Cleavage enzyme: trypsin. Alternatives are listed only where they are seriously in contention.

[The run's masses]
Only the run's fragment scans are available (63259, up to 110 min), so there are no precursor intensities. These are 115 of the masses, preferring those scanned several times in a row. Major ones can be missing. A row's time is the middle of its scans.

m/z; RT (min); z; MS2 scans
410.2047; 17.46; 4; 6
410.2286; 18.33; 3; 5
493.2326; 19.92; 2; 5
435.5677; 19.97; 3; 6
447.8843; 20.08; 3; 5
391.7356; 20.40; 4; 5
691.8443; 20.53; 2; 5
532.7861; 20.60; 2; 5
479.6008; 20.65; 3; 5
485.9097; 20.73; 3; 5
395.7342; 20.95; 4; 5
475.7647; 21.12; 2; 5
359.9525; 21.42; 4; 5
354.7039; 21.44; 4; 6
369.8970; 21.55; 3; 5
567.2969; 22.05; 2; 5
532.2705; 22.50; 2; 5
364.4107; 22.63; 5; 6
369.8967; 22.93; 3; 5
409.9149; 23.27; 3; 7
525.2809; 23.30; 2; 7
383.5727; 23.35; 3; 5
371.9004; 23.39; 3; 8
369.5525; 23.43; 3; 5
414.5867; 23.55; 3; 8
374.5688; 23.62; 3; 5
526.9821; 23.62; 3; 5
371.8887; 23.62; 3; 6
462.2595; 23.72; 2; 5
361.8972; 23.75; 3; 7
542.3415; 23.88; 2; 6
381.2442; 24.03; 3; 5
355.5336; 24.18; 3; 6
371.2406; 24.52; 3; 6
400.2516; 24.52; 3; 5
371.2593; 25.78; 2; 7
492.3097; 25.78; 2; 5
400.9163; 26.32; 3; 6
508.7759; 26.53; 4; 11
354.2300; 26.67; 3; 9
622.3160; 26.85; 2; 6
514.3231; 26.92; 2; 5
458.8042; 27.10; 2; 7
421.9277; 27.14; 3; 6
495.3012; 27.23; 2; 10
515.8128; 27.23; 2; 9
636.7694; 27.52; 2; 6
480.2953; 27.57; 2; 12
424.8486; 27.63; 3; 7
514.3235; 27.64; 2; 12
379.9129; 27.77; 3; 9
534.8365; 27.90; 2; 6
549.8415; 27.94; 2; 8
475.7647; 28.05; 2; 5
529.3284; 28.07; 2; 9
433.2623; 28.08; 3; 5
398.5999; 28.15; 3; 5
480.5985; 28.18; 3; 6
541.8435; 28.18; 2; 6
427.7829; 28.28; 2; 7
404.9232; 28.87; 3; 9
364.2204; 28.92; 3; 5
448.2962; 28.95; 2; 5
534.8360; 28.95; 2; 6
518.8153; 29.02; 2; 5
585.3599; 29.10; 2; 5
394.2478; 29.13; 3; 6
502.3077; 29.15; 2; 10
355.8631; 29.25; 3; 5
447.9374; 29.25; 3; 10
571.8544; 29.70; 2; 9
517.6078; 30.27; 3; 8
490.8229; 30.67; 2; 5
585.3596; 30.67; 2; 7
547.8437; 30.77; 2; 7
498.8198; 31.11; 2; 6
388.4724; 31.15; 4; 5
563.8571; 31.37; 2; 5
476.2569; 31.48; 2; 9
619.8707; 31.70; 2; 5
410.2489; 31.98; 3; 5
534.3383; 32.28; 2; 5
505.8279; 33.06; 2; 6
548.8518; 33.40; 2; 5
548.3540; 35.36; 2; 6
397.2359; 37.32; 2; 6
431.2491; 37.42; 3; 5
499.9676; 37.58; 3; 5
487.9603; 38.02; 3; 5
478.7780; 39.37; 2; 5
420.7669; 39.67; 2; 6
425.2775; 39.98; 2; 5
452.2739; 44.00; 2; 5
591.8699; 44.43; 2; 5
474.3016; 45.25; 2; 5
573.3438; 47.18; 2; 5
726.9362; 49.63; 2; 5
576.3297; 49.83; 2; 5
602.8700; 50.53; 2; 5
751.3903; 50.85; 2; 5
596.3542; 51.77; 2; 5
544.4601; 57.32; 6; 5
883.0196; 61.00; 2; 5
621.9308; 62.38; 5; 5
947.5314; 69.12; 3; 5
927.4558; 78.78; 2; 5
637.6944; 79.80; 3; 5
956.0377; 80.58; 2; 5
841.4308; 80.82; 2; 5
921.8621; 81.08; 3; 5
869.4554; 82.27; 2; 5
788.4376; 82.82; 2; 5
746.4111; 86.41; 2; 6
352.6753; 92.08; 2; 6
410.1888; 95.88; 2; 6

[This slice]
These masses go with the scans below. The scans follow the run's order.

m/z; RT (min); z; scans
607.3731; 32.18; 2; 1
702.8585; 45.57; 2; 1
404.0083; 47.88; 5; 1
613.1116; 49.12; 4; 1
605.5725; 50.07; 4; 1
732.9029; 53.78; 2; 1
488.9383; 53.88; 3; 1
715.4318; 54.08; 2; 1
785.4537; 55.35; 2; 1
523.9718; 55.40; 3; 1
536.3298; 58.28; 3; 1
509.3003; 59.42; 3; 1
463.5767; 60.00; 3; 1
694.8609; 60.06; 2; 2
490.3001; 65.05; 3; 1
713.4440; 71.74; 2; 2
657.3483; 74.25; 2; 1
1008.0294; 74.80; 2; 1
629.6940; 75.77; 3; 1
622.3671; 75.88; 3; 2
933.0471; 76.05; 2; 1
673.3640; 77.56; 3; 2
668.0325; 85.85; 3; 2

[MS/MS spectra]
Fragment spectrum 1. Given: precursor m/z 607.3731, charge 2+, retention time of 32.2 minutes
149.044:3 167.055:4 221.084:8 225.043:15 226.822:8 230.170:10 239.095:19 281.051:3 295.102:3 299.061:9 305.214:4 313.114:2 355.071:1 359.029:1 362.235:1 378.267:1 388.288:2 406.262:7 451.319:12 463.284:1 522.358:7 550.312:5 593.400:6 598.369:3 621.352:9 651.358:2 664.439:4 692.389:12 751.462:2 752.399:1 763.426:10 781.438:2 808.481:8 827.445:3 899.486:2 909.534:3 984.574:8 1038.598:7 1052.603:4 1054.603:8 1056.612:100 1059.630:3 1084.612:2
Best candidate: [TMTpro]-TSAGAAK[TMTpro] - 0.85; else none of these - 0.15
Peak labels: 305.214 (tag ion) | 378.267 (a1) | 406.262 (b1) | 451.319 (y1) | 522.358 (y2) | 598.369 (precursor-H2O^2+) | 621.352 (b4) | 692.389 (b5) | 763.426 (b6) | 808.481 (y6)

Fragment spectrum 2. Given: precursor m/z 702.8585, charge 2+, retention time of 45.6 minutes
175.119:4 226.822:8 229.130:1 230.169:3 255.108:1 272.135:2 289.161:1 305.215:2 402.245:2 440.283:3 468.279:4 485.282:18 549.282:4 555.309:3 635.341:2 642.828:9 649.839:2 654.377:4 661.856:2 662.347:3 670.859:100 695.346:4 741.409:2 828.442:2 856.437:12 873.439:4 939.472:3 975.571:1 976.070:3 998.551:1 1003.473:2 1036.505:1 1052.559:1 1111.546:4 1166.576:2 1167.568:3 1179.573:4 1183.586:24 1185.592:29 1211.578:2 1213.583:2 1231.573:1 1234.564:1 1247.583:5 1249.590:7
Best candidate: [TMTpro]-YSVSDM[Oxidation]INR - 0.99
Peak labels: 175.119 (y1) | 272.135 (y2-NH3) | 289.161 (y2) | 305.215 (tag ion) | 402.245 (y3) | 440.283 (a1) | 468.279 (b1) | 485.282 (y4-CH4SO) | 549.282 (y4) | 555.309 (b2) | 654.377 (b3) | 670.859 (precursor-CH4SO^2+) | 741.409 (b4) | 828.442 (a5) | 856.437 (b5) | 873.439 (y8-CH4SO) | 939.472 (b6-CH4SO) | 1003.473 (b6) | 1052.559 (b7-CH4SO)

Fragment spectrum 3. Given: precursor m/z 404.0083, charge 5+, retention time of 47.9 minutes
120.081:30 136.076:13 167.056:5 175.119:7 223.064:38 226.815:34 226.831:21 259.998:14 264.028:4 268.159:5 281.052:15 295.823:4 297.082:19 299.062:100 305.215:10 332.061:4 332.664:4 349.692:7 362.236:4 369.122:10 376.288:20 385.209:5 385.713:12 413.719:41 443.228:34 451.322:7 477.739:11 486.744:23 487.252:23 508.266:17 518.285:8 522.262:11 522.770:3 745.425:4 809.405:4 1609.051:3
Best candidate: [TMTpro]-RHGDDSAFGAYFGRR - 0.99
Peak labels: 120.081 (imm. F) | 136.076 (imm. Y) | 175.119 (y1) | 268.159 (y4^2+) | 295.823 (b5^3+) | 305.215 (tag ion) | 349.692 (y5^2+) | 385.209 (y6^2+) | 385.713 (b4^2+) | 413.719 (y7^2+) | 443.228 (b5^2+) | 477.739 (b6-H2O^2+) | 486.744 (b6^2+) | 487.252 (y8^2+) | 518.285 (y4-NH3) | 522.262 (b7^2+) | 522.770 (y9^2+) | 809.405 (y7-NH3)

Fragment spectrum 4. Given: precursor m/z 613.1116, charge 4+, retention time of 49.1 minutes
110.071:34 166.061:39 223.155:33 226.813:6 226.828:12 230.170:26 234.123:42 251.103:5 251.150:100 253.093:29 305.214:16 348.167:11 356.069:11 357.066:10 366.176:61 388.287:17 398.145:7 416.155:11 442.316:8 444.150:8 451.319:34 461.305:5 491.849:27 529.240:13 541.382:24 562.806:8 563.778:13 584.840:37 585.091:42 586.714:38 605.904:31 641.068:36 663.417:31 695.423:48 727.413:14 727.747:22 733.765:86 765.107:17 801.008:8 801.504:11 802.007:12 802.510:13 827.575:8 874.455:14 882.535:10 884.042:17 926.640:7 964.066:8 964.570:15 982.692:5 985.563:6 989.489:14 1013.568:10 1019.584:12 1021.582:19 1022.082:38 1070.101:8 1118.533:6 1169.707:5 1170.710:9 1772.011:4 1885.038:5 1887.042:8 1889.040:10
Best candidate: LHDYYK[TMTpro]DEVVK[TMTpro]K[TMTpro] - 0.99
Peak labels: 110.071 (imm. H) | 223.155 (a2) | 251.150 (b2) | 253.093 (int(HD)) | 305.214 (tag ion) | 348.167 (b3-H2O) | 366.176 (b3) | 416.155 (int(HDY)) | 442.316 (y2^2+) | 451.319 (y1) | 491.849 (y3^2+) | 529.240 (b4) | 541.382 (y4^2+) | 562.806 (b6^2+) | 584.840 (y11^4+) | 585.091 (y11^4+ M+1) | 586.714 (y7^3+) | 605.904 (y5^2+) | 641.068 (y8^3+) | 663.417 (y6^2+) | 695.423 (y9^3+) | 733.765 (y10^3+) | 982.692 (y3)

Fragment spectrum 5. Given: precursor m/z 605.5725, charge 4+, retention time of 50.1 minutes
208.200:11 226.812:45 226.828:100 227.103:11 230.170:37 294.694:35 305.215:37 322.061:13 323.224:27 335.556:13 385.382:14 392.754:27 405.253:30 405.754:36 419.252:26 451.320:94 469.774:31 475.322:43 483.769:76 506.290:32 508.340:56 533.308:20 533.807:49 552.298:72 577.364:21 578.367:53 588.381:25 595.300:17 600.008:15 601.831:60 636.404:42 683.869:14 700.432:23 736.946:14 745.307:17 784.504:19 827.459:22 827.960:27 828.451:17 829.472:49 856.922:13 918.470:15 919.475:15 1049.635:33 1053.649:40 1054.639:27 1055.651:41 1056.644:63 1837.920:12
Best candidate: [TMTpro]-VRNEYHVYMTDAQGK[TMTpro] - 0.95
Peak labels: 305.215 (tag ion) | 451.320 (y1) | 483.769 (b5^2+) | 508.340 (y2) | 552.298 (b6^2+) | 595.300 (b12^3+) | 601.831 (b7^2+) | 636.404 (y3) | 856.922 (b11^2+)

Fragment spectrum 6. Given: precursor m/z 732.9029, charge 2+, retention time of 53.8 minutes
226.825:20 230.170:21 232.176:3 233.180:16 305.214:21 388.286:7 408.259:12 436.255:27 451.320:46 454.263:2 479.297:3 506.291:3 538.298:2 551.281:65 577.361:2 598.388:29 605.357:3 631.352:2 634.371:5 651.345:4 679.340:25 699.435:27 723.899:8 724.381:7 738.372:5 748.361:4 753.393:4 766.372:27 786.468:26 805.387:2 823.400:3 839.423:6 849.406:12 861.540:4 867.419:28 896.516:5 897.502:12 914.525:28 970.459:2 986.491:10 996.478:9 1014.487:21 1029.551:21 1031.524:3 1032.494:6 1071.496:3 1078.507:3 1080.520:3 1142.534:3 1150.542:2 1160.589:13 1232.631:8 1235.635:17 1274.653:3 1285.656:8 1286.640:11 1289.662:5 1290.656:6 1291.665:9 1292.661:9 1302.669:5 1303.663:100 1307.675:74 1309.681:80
Best candidate: [TMTpro]-MDQSTFK[TMTpro] - 0.99
Peak labels: 305.214 (tag ion) | 408.259 (a1) | 436.255 (b1) | 451.320 (y1) | 551.281 (b2) | 598.388 (y2) | 651.345 (a3) | 679.340 (b3) | 699.435 (y3) | 723.899 (precursor-H2O^2+) | 738.372 (a4) | 748.361 (b4-H2O) | 766.372 (b4) | 786.468 (y4) | 839.423 (a5) | 849.406 (b5-H2O) | 867.419 (b5) | 896.516 (y5-H2O) | 897.502 (y5-NH3) | 914.525 (y5) | 986.491 (a6) | 996.478 (b6-H2O) | 1014.487 (b6) | 1029.551 (y6)

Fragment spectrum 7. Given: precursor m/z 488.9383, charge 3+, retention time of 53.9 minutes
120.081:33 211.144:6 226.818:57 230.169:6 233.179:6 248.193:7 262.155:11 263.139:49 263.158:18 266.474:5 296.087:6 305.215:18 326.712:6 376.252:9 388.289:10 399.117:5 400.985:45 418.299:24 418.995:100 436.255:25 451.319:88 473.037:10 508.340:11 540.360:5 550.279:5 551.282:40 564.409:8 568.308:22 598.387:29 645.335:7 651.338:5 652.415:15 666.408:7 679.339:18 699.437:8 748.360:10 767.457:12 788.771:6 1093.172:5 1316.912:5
The same neutral mass as scan 6, at another charge and at about the same time. The peaks in common include that scan's b1, b2, b3, y1, y2 and y3.
Best candidate: [TMTpro]-MDQSTFK[TMTpro] - 0.99
Peak labels: 120.081 (imm. F) | 305.215 (tag ion) | 436.255 (b1) | 451.319 (y1) | 551.282 (b2) | 598.387 (y2) | 679.339 (b3) | 699.437 (y3) | 748.360 (b4-H2O)

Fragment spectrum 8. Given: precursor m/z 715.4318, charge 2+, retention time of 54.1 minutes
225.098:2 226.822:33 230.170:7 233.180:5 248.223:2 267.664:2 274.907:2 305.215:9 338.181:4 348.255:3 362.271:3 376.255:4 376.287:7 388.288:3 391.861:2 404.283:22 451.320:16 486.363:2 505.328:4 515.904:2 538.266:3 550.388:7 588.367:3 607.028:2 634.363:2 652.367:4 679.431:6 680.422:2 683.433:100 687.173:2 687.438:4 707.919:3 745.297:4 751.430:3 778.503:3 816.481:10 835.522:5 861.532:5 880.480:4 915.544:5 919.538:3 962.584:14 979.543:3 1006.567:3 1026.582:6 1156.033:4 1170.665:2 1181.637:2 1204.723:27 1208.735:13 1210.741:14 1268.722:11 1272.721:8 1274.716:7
Best candidate: [TMTpro]-VTM[Oxidation]VEVK[TMTpro] - 0.99
Peak labels: 305.215 (tag ion) | 376.287 (a1) | 404.283 (b1) | 451.320 (y1) | 505.328 (b2) | 550.388 (y2) | 588.367 (b3-CH4SO) | 652.367 (b3) | 679.431 (y3) | 683.433 (precursor-CH4SO^2+) | 687.438 (b4-CH4SO) | 751.430 (b4) | 778.503 (y4) | 816.481 (b5-CH4SO) | 861.532 (y5-CH4SO) | 880.480 (b5) | 915.544 (b6-CH4SO) | 962.584 (y6-CH4SO) | 979.543 (b6) | 1026.582 (y6)

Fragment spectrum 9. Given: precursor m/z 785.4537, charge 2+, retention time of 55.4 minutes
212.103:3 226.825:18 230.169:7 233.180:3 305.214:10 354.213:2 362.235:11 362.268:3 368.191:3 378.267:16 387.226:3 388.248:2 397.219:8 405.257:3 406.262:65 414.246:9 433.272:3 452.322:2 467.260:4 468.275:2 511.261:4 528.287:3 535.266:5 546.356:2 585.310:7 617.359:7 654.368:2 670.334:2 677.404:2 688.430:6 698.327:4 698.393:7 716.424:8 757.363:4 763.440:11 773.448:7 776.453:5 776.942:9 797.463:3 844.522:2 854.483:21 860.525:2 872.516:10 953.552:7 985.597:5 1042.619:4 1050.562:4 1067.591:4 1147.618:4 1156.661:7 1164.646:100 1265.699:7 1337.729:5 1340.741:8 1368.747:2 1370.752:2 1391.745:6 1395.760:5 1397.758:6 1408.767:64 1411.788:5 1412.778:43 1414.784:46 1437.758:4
Best candidate: [TMTpro]-TPNVGVIGNPAAR - 0.99
Peak labels: 212.103 (int(PN)) | 305.214 (tag ion) | 368.191 (int(PNVG)) | 378.267 (a1) | 397.219 (y4-NH3) | 406.262 (b1) | 414.246 (y4) | 467.260 (int(PNVGV)) | 511.261 (y5-NH3) | 528.287 (y5) | 585.310 (y6) | 617.359 (b3) | 688.430 (a4) | 698.393 (y7) | 716.424 (b4) | 773.448 (b5) | 776.453 (precursor-H2O^2+) | 776.942 (precursor-NH3^2+) | 797.463 (y8) | 844.522 (a6) | 854.483 (y9) | 872.516 (b6) | 953.552 (y10) | 985.597 (b7) | 1042.619 (b8) | 1050.562 (y11-NH3) | 1067.591 (y11) | 1147.618 (y12-NH3) | 1156.661 (b9) | 1164.646 (y12)

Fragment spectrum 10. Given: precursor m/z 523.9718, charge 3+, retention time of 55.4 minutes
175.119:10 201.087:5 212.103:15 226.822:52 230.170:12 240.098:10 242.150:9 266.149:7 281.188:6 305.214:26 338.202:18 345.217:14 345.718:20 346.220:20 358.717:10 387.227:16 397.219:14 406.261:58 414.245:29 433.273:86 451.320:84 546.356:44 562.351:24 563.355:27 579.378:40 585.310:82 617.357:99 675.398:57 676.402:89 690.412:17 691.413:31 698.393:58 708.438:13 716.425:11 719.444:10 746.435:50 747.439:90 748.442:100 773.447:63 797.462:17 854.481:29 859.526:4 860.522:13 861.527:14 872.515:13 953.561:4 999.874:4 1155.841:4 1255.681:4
The same neutral mass as scan 9, at another charge and at about the same time. The peaks in common include scan 9's b4, b5, b6, y4, y6, y7, y8 and y9.
Best candidate: [TMTpro]-TPNVGVIGNPAAR - 0.99
Peak labels: 175.119 (y1) | 305.214 (tag ion) | 397.219 (y4-NH3) | 406.261 (b1) | 414.245 (y4) | 585.310 (y6) | 617.357 (b3) | 698.393 (y7) | 716.425 (b4) | 773.447 (b5) | 797.462 (y8) | 854.481 (y9) | 872.515 (b6)

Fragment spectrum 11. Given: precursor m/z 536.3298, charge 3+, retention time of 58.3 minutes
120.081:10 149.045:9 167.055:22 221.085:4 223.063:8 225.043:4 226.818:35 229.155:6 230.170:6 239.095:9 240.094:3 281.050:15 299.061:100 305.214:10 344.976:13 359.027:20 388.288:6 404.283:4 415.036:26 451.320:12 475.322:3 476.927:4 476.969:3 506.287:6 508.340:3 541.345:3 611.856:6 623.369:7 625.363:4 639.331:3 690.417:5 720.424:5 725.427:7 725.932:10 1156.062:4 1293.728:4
Best candidate: not identified

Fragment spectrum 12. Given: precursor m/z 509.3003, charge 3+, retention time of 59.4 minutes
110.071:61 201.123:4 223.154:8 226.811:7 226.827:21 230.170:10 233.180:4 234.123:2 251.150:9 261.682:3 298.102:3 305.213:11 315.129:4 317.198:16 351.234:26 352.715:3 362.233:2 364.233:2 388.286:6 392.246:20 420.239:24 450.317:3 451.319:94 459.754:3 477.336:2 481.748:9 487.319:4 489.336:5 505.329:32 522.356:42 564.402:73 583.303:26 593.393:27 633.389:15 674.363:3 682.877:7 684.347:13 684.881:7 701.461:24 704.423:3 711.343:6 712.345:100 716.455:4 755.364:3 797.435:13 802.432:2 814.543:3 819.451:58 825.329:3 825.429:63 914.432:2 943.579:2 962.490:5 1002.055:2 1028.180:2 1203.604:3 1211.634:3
Best candidate: [TMTpro]-DYEIHLK[TMTpro] - 0.99
Peak labels: 110.071 (imm. H) | 223.154 (int(IH-CO)) | 251.150 (int(IH)) | 305.213 (tag ion) | 351.234 (y3^2+) | 364.233 (int(IHL)) | 392.246 (a1) | 420.239 (b1) | 451.319 (y1) | 481.748 (b5^2+) | 564.402 (y2) | 583.303 (b2) | 684.347 (a3) | 701.461 (y3) | 712.345 (b3) | 797.435 (a4) | 814.543 (y4) | 825.429 (b4) | 943.579 (y5) | 962.490 (b5)
Likely interfering peptide: [TMTpro]-SIQADIAAK[TMTpro] (3+), giving 505.329 (b2) | 522.356 (y2) | 593.393 (y3) | 633.389 (b3) | 704.423 (b4) | 819.451 (b5)

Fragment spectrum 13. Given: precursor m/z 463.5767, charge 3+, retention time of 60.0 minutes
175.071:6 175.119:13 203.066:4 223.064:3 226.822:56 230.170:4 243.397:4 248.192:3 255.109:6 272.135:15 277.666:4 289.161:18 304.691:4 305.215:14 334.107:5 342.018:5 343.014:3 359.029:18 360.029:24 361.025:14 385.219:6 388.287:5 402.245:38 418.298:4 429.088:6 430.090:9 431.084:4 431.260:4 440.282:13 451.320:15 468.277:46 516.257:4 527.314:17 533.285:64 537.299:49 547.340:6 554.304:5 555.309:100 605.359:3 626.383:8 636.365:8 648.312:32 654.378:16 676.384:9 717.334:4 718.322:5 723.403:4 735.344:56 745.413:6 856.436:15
Relative to scan 2, this peptide measures about 15.99 Da lighter. Shared peaks include scan 2's b1, b2, b3, b5, y1, y2 and y3. Shifted by that mass: that scan's y4 to 533.285.
Best candidate: [TMTpro]-YSVSDMINR - 0.99
Peak labels: 175.071 (int(SD-CO)) | 175.119 (y1) | 203.066 (int(SD)) | 272.135 (y2-NH3) | 289.161 (y2) | 305.215 (tag ion) | 334.107 (int(SDM)) | 385.219 (y3-NH3) | 402.245 (y3) | 440.282 (a1) | 468.277 (b1) | 516.257 (y4-NH3) | 527.314 (a2) | 533.285 (y4) | 537.299 (b2-H2O) | 555.309 (b2) | 626.383 (a3) | 636.365 (b3-H2O) | 648.312 (y5) | 654.378 (b3) | 717.334 (y6-H2O) | 718.322 (y6-NH3) | 723.403 (b4-H2O) | 735.344 (y6) | 856.436 (b5)

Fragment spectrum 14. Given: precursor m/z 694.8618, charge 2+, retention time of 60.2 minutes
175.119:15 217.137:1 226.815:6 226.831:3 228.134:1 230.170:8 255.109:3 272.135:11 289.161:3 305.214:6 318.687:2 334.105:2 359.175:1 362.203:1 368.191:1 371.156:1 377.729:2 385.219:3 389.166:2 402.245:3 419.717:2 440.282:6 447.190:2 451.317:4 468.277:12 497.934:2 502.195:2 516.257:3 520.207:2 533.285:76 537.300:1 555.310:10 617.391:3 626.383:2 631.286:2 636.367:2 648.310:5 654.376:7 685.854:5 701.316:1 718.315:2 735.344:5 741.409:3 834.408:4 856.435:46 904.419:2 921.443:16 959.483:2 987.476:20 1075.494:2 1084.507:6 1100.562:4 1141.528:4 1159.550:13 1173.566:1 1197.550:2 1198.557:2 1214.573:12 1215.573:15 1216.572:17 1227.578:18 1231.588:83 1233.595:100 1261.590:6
The same neutral mass as scan 13, at another charge and at about the same time. Shared peaks include that scan's b3, b5, y1, y2, y3, y4, y5 and y6.
Best candidate: [TMTpro]-YSVSDMINR - 0.99
Peak labels: 175.119 (y1) | 228.134 (int(IN)) | 272.135 (y2-NH3) | 289.161 (y2) | 305.214 (tag ion) | 334.105 (int(SDM)) | 359.175 (int(MIN)) | 385.219 (y3-NH3) | 389.166 (int(SVSD)) | 402.245 (y3) | 440.282 (a1) | 447.190 (int(SDMI)) | 468.277 (b1) | 516.257 (y4-NH3) | 533.285 (y4) | 537.300 (b2-H2O) | 555.310 (b2) | 626.383 (a3) | 631.286 (y5-NH3) | 636.367 (b3-H2O) | 648.310 (y5) | 654.376 (b3) | 685.854 (precursor-H2O^2+) | 718.315 (y6-NH3) | 735.344 (y6) | 741.409 (b4) | 834.408 (y7) | 856.435 (b5) | 904.419 (y8-NH3) | 921.443 (y8) | 959.483 (a6) | 987.476 (b6) | 1100.562 (b7)

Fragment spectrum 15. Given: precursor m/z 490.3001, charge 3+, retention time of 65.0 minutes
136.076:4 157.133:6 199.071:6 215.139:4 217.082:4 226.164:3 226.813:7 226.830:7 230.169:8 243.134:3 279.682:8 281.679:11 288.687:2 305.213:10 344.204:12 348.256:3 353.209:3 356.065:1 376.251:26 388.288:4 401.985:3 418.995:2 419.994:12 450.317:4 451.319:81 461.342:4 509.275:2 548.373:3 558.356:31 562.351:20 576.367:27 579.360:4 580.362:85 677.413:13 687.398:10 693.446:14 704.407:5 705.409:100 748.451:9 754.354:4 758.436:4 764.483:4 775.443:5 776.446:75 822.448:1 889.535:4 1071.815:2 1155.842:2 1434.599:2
Best candidate: [TMTpro]-ALSEALEK[TMTpro] - 0.99
Peak labels: 199.071 (int(SE-H2O)) | 215.139 (int(LE-CO)) | 217.082 (int(SE)) | 226.164 (y1^2+) | 243.134 (int(LE)) | 281.679 (y2-H2O^2+) | 305.213 (tag ion) | 348.256 (a1) | 376.251 (b1) | 451.319 (y1) | 461.342 (a2) | 548.373 (a3) | 558.356 (b3-H2O) | 562.351 (y2-H2O) | 576.367 (b3) | 580.362 (y2) | 677.413 (a4) | 687.398 (b4-H2O) | 693.446 (y3) | 705.409 (b4) | 748.451 (a5) | 758.436 (b5-H2O) | 764.483 (y4) | 776.446 (b5) | 889.535 (b6)

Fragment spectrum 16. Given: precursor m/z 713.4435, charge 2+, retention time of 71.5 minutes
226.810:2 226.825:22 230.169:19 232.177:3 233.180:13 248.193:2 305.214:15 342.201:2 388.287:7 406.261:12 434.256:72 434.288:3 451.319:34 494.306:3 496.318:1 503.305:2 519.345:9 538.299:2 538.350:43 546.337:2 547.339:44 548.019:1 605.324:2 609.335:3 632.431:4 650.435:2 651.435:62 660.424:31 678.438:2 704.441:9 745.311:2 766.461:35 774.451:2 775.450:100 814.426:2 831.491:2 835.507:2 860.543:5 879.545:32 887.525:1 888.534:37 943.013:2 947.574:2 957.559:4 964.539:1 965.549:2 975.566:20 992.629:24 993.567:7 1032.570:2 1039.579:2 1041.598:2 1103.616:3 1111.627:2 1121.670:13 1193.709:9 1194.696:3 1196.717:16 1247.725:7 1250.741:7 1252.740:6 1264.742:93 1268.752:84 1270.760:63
Best candidate: [TMTpro]-EILDLSK[TMTpro] - 0.60; else [TMTpro]-EIIDLSK[TMTpro] - 0.35
These differ only by I and L, which have the same mass.
Peak labels (top candidate): 305.214 (tag ion) | 342.201 (int(ILD)) | 406.261 (a1) | 434.256 (b1) | 434.288 (y1-NH3) | 451.319 (y1) | 519.345 (a2) | 538.350 (y2) | 547.339 (b2) | 632.431 (a3) | 651.435 (y3) | 660.424 (b3) | 704.441 (precursor-H2O^2+) | 766.461 (y4) | 775.450 (b4) | 860.543 (a5) | 879.545 (y5) | 888.534 (b5) | 947.574 (a6) | 957.559 (b6-H2O) | 975.566 (b6) | 992.629 (y6)

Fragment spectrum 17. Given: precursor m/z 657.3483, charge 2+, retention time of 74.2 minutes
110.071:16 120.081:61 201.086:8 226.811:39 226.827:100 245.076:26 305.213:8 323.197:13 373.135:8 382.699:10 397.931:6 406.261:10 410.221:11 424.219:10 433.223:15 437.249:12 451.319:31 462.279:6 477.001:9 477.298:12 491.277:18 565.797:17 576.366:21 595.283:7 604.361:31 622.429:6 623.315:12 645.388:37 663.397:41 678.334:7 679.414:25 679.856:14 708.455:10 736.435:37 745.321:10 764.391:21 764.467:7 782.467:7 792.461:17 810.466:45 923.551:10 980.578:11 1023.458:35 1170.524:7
Best candidate: unidentified

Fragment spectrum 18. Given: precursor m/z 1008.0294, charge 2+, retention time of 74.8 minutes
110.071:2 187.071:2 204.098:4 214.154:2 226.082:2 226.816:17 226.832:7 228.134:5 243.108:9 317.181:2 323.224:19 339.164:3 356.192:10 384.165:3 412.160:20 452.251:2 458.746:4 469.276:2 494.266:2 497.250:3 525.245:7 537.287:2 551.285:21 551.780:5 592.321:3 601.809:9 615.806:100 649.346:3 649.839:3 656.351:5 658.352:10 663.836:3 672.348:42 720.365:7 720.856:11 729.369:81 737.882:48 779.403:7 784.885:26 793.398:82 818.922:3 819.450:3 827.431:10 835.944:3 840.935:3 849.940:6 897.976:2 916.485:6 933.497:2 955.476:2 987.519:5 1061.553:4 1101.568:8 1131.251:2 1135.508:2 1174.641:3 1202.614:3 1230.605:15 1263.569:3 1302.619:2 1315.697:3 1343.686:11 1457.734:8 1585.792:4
Best candidate: no reliable match

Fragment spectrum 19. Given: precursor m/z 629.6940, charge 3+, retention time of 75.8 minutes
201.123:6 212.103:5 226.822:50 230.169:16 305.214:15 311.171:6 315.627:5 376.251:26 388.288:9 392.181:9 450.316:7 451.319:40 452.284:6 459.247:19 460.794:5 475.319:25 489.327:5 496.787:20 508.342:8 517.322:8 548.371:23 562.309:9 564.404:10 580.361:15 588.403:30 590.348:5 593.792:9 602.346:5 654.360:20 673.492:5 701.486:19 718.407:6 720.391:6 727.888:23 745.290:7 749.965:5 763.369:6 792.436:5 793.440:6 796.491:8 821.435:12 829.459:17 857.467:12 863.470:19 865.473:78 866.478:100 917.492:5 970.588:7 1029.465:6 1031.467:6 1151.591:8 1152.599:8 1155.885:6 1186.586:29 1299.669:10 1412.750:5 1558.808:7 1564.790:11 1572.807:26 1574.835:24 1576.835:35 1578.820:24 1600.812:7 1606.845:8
Best candidate: [TMTpro]-AVLLPGDLSDEK[TMTpro] plus a sodium ion in place of a proton (+21.982 Da), site not determined - 0.90
Peak labels: 305.214 (tag ion) | 376.251 (b1) | 451.319 (y1) | 459.247 (y5^2+) | 475.319 (b2) | 580.361 (y2) | 588.403 (b3) | 593.792 (y8^2+) | 673.492 (a4) | 701.486 (b4) | 917.492 (y5) | 970.588 (b7) | 1186.586 (y8) | 1299.669 (y9) | 1412.750 (y10)

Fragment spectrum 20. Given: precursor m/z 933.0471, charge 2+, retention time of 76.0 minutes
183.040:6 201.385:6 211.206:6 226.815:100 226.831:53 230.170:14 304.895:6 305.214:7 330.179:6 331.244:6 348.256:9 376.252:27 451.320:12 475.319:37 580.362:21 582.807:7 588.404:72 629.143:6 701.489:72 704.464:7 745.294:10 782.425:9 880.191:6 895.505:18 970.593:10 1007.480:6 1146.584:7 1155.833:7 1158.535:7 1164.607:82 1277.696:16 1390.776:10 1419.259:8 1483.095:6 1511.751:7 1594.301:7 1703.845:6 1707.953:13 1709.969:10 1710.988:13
Relative to scan 19, the neutral mass is about 21.98 Da lighter. Recurring here: scan 19's b1, b2, b3, b4, b7, y1 and y2. Moved by the same mass, divided by the ion's charge: that scan's y5 to 895.505, y8 to 1164.607, y8^2+ to 582.807, y9 to 1277.696, y10 to 1390.776.
Best candidate: [TMTpro]-AVLLPGDLSDEK[TMTpro] - 0.99
Peak labels: 305.214 (tag ion) | 348.256 (a1) | 376.252 (b1) | 451.320 (y1) | 475.319 (b2) | 580.362 (y2) | 582.807 (y8^2+) | 588.404 (b3) | 701.489 (b4) | 782.425 (y4) | 895.505 (y5) | 970.593 (b7) | 1164.607 (y8) | 1277.696 (y9) | 1390.776 (y10)

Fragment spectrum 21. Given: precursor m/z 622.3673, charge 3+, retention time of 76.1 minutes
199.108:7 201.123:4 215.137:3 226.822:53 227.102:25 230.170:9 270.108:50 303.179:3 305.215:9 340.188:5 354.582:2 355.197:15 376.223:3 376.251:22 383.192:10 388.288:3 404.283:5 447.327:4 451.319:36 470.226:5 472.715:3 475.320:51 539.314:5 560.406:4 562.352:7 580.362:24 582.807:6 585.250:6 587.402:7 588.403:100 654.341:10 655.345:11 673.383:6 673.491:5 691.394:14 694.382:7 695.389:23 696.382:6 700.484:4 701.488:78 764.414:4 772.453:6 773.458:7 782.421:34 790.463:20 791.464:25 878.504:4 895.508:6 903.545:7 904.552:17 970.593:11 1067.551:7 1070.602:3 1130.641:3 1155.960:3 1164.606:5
The same neutral mass as scan 20, in a different charge state and at about the same time. The peaks in common include scan 20's b4, b7, y1, y2, y4, y5, y8 and y8^2+.
Best candidate: [TMTpro]-AVLLPGDLSDEK[TMTpro] - 0.99
Peak labels: 201.123 (int(LS)) | 270.108 (int(PGD)) | 305.215 (tag ion) | 376.251 (b1) | 383.192 (int(LPGD)) | 447.327 (a2) | 451.319 (y1) | 470.226 (int(PGDLS)) | 475.320 (b2) | 560.406 (a3) | 562.352 (y2-H2O) | 580.362 (y2) | 582.807 (y8^2+) | 585.250 (int(PGDLSD)) | 588.403 (b3) | 673.491 (a4) | 695.389 (y3) | 701.488 (b4) | 764.414 (y4-H2O) | 782.421 (y4) | 895.508 (y5) | 970.593 (b7) | 1067.551 (y7) | 1164.606 (y8)

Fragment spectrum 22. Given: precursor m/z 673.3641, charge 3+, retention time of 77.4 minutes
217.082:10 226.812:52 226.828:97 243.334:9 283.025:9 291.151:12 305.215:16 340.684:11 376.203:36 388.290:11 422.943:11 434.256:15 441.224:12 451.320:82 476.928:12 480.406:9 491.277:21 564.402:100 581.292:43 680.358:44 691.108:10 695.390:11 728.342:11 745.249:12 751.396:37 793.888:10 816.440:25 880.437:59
Best candidate: [TMTpro]-EM[Oxidation]VAEMTDNLLK[TMTpro] - 0.99
Peak labels: 217.082 (int(TD)) | 305.215 (tag ion) | 434.256 (b1) | 451.320 (y1) | 564.402 (y2) | 581.292 (b2) | 680.358 (b3) | 751.396 (b4) | 816.440 (b5-CH4SO) | 880.437 (b5)

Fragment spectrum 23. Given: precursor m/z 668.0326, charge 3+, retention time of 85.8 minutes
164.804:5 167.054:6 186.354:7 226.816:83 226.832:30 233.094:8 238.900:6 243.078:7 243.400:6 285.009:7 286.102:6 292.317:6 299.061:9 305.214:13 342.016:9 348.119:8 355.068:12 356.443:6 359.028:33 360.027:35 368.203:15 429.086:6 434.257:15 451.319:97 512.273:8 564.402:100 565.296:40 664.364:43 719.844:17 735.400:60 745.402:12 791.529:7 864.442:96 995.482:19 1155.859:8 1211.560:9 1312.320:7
Compared with scan 22, this peptide measures about 15.99 Da lighter. The peaks in common include scan 22's b1, y1 and y2. Shifted by that mass: that scan's b2 to 565.296, b3 to 664.364, b4 to 735.400, b5 to 864.442.
Best candidate: [TMTpro]-EMVAEMTDNLLK[TMTpro] - 0.99
Peak labels: 233.094 (int(MT)) | 305.214 (tag ion) | 348.119 (int(MTD)) | 434.257 (b1) | 451.319 (y1) | 564.402 (y2) | 565.296 (b2) | 664.364 (b3) | 735.400 (b4) | 791.529 (y4) | 864.442 (b5) | 995.482 (b6) | 1211.560 (b8)

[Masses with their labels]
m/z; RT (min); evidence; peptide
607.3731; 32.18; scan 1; [TMTpro]-TSAGAAK[TMTpro]
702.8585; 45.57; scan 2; [TMTpro]-YSVSDM[Oxidation]INR
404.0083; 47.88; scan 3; [TMTpro]-RHGDDSAFGAYFGRR
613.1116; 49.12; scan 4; LHDYYK[TMTpro]DEVVK[TMTpro]K[TMTpro]
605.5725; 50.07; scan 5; [TMTpro]-VRNEYHVYMTDAQGK[TMTpro]
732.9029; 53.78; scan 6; [TMTpro]-MDQSTFK[TMTpro]
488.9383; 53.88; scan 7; [TMTpro]-MDQSTFK[TMTpro]
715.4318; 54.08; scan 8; [TMTpro]-VTM[Oxidation]VEVK[TMTpro]
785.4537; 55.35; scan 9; [TMTpro]-TPNVGVIGNPAAR
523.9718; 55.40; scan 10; [TMTpro]-TPNVGVIGNPAAR
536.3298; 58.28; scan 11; unassigned
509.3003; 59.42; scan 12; [TMTpro]-DYEIHLK[TMTpro]
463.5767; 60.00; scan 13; [TMTpro]-YSVSDMINR
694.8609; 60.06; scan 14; [TMTpro]-YSVSDMINR
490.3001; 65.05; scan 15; [TMTpro]-ALSEALEK[TMTpro]
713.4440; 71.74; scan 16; [TMTpro]-EILDLSK[TMTpro] (I or L uncertain)
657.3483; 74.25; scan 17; unassigned
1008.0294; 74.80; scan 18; unassigned
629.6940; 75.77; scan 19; [TMTpro]-AVLLPGDLSDEK[TMTpro] + a sodium ion in place of a proton (+21.982 Da) (site open)
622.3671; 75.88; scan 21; [TMTpro]-AVLLPGDLSDEK[TMTpro]
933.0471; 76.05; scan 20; [TMTpro]-AVLLPGDLSDEK[TMTpro]
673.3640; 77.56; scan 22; [TMTpro]-EM[Oxidation]VAEMTDNLLK[TMTpro]
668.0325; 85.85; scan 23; [TMTpro]-EMVAEMTDNLLK[TMTpro]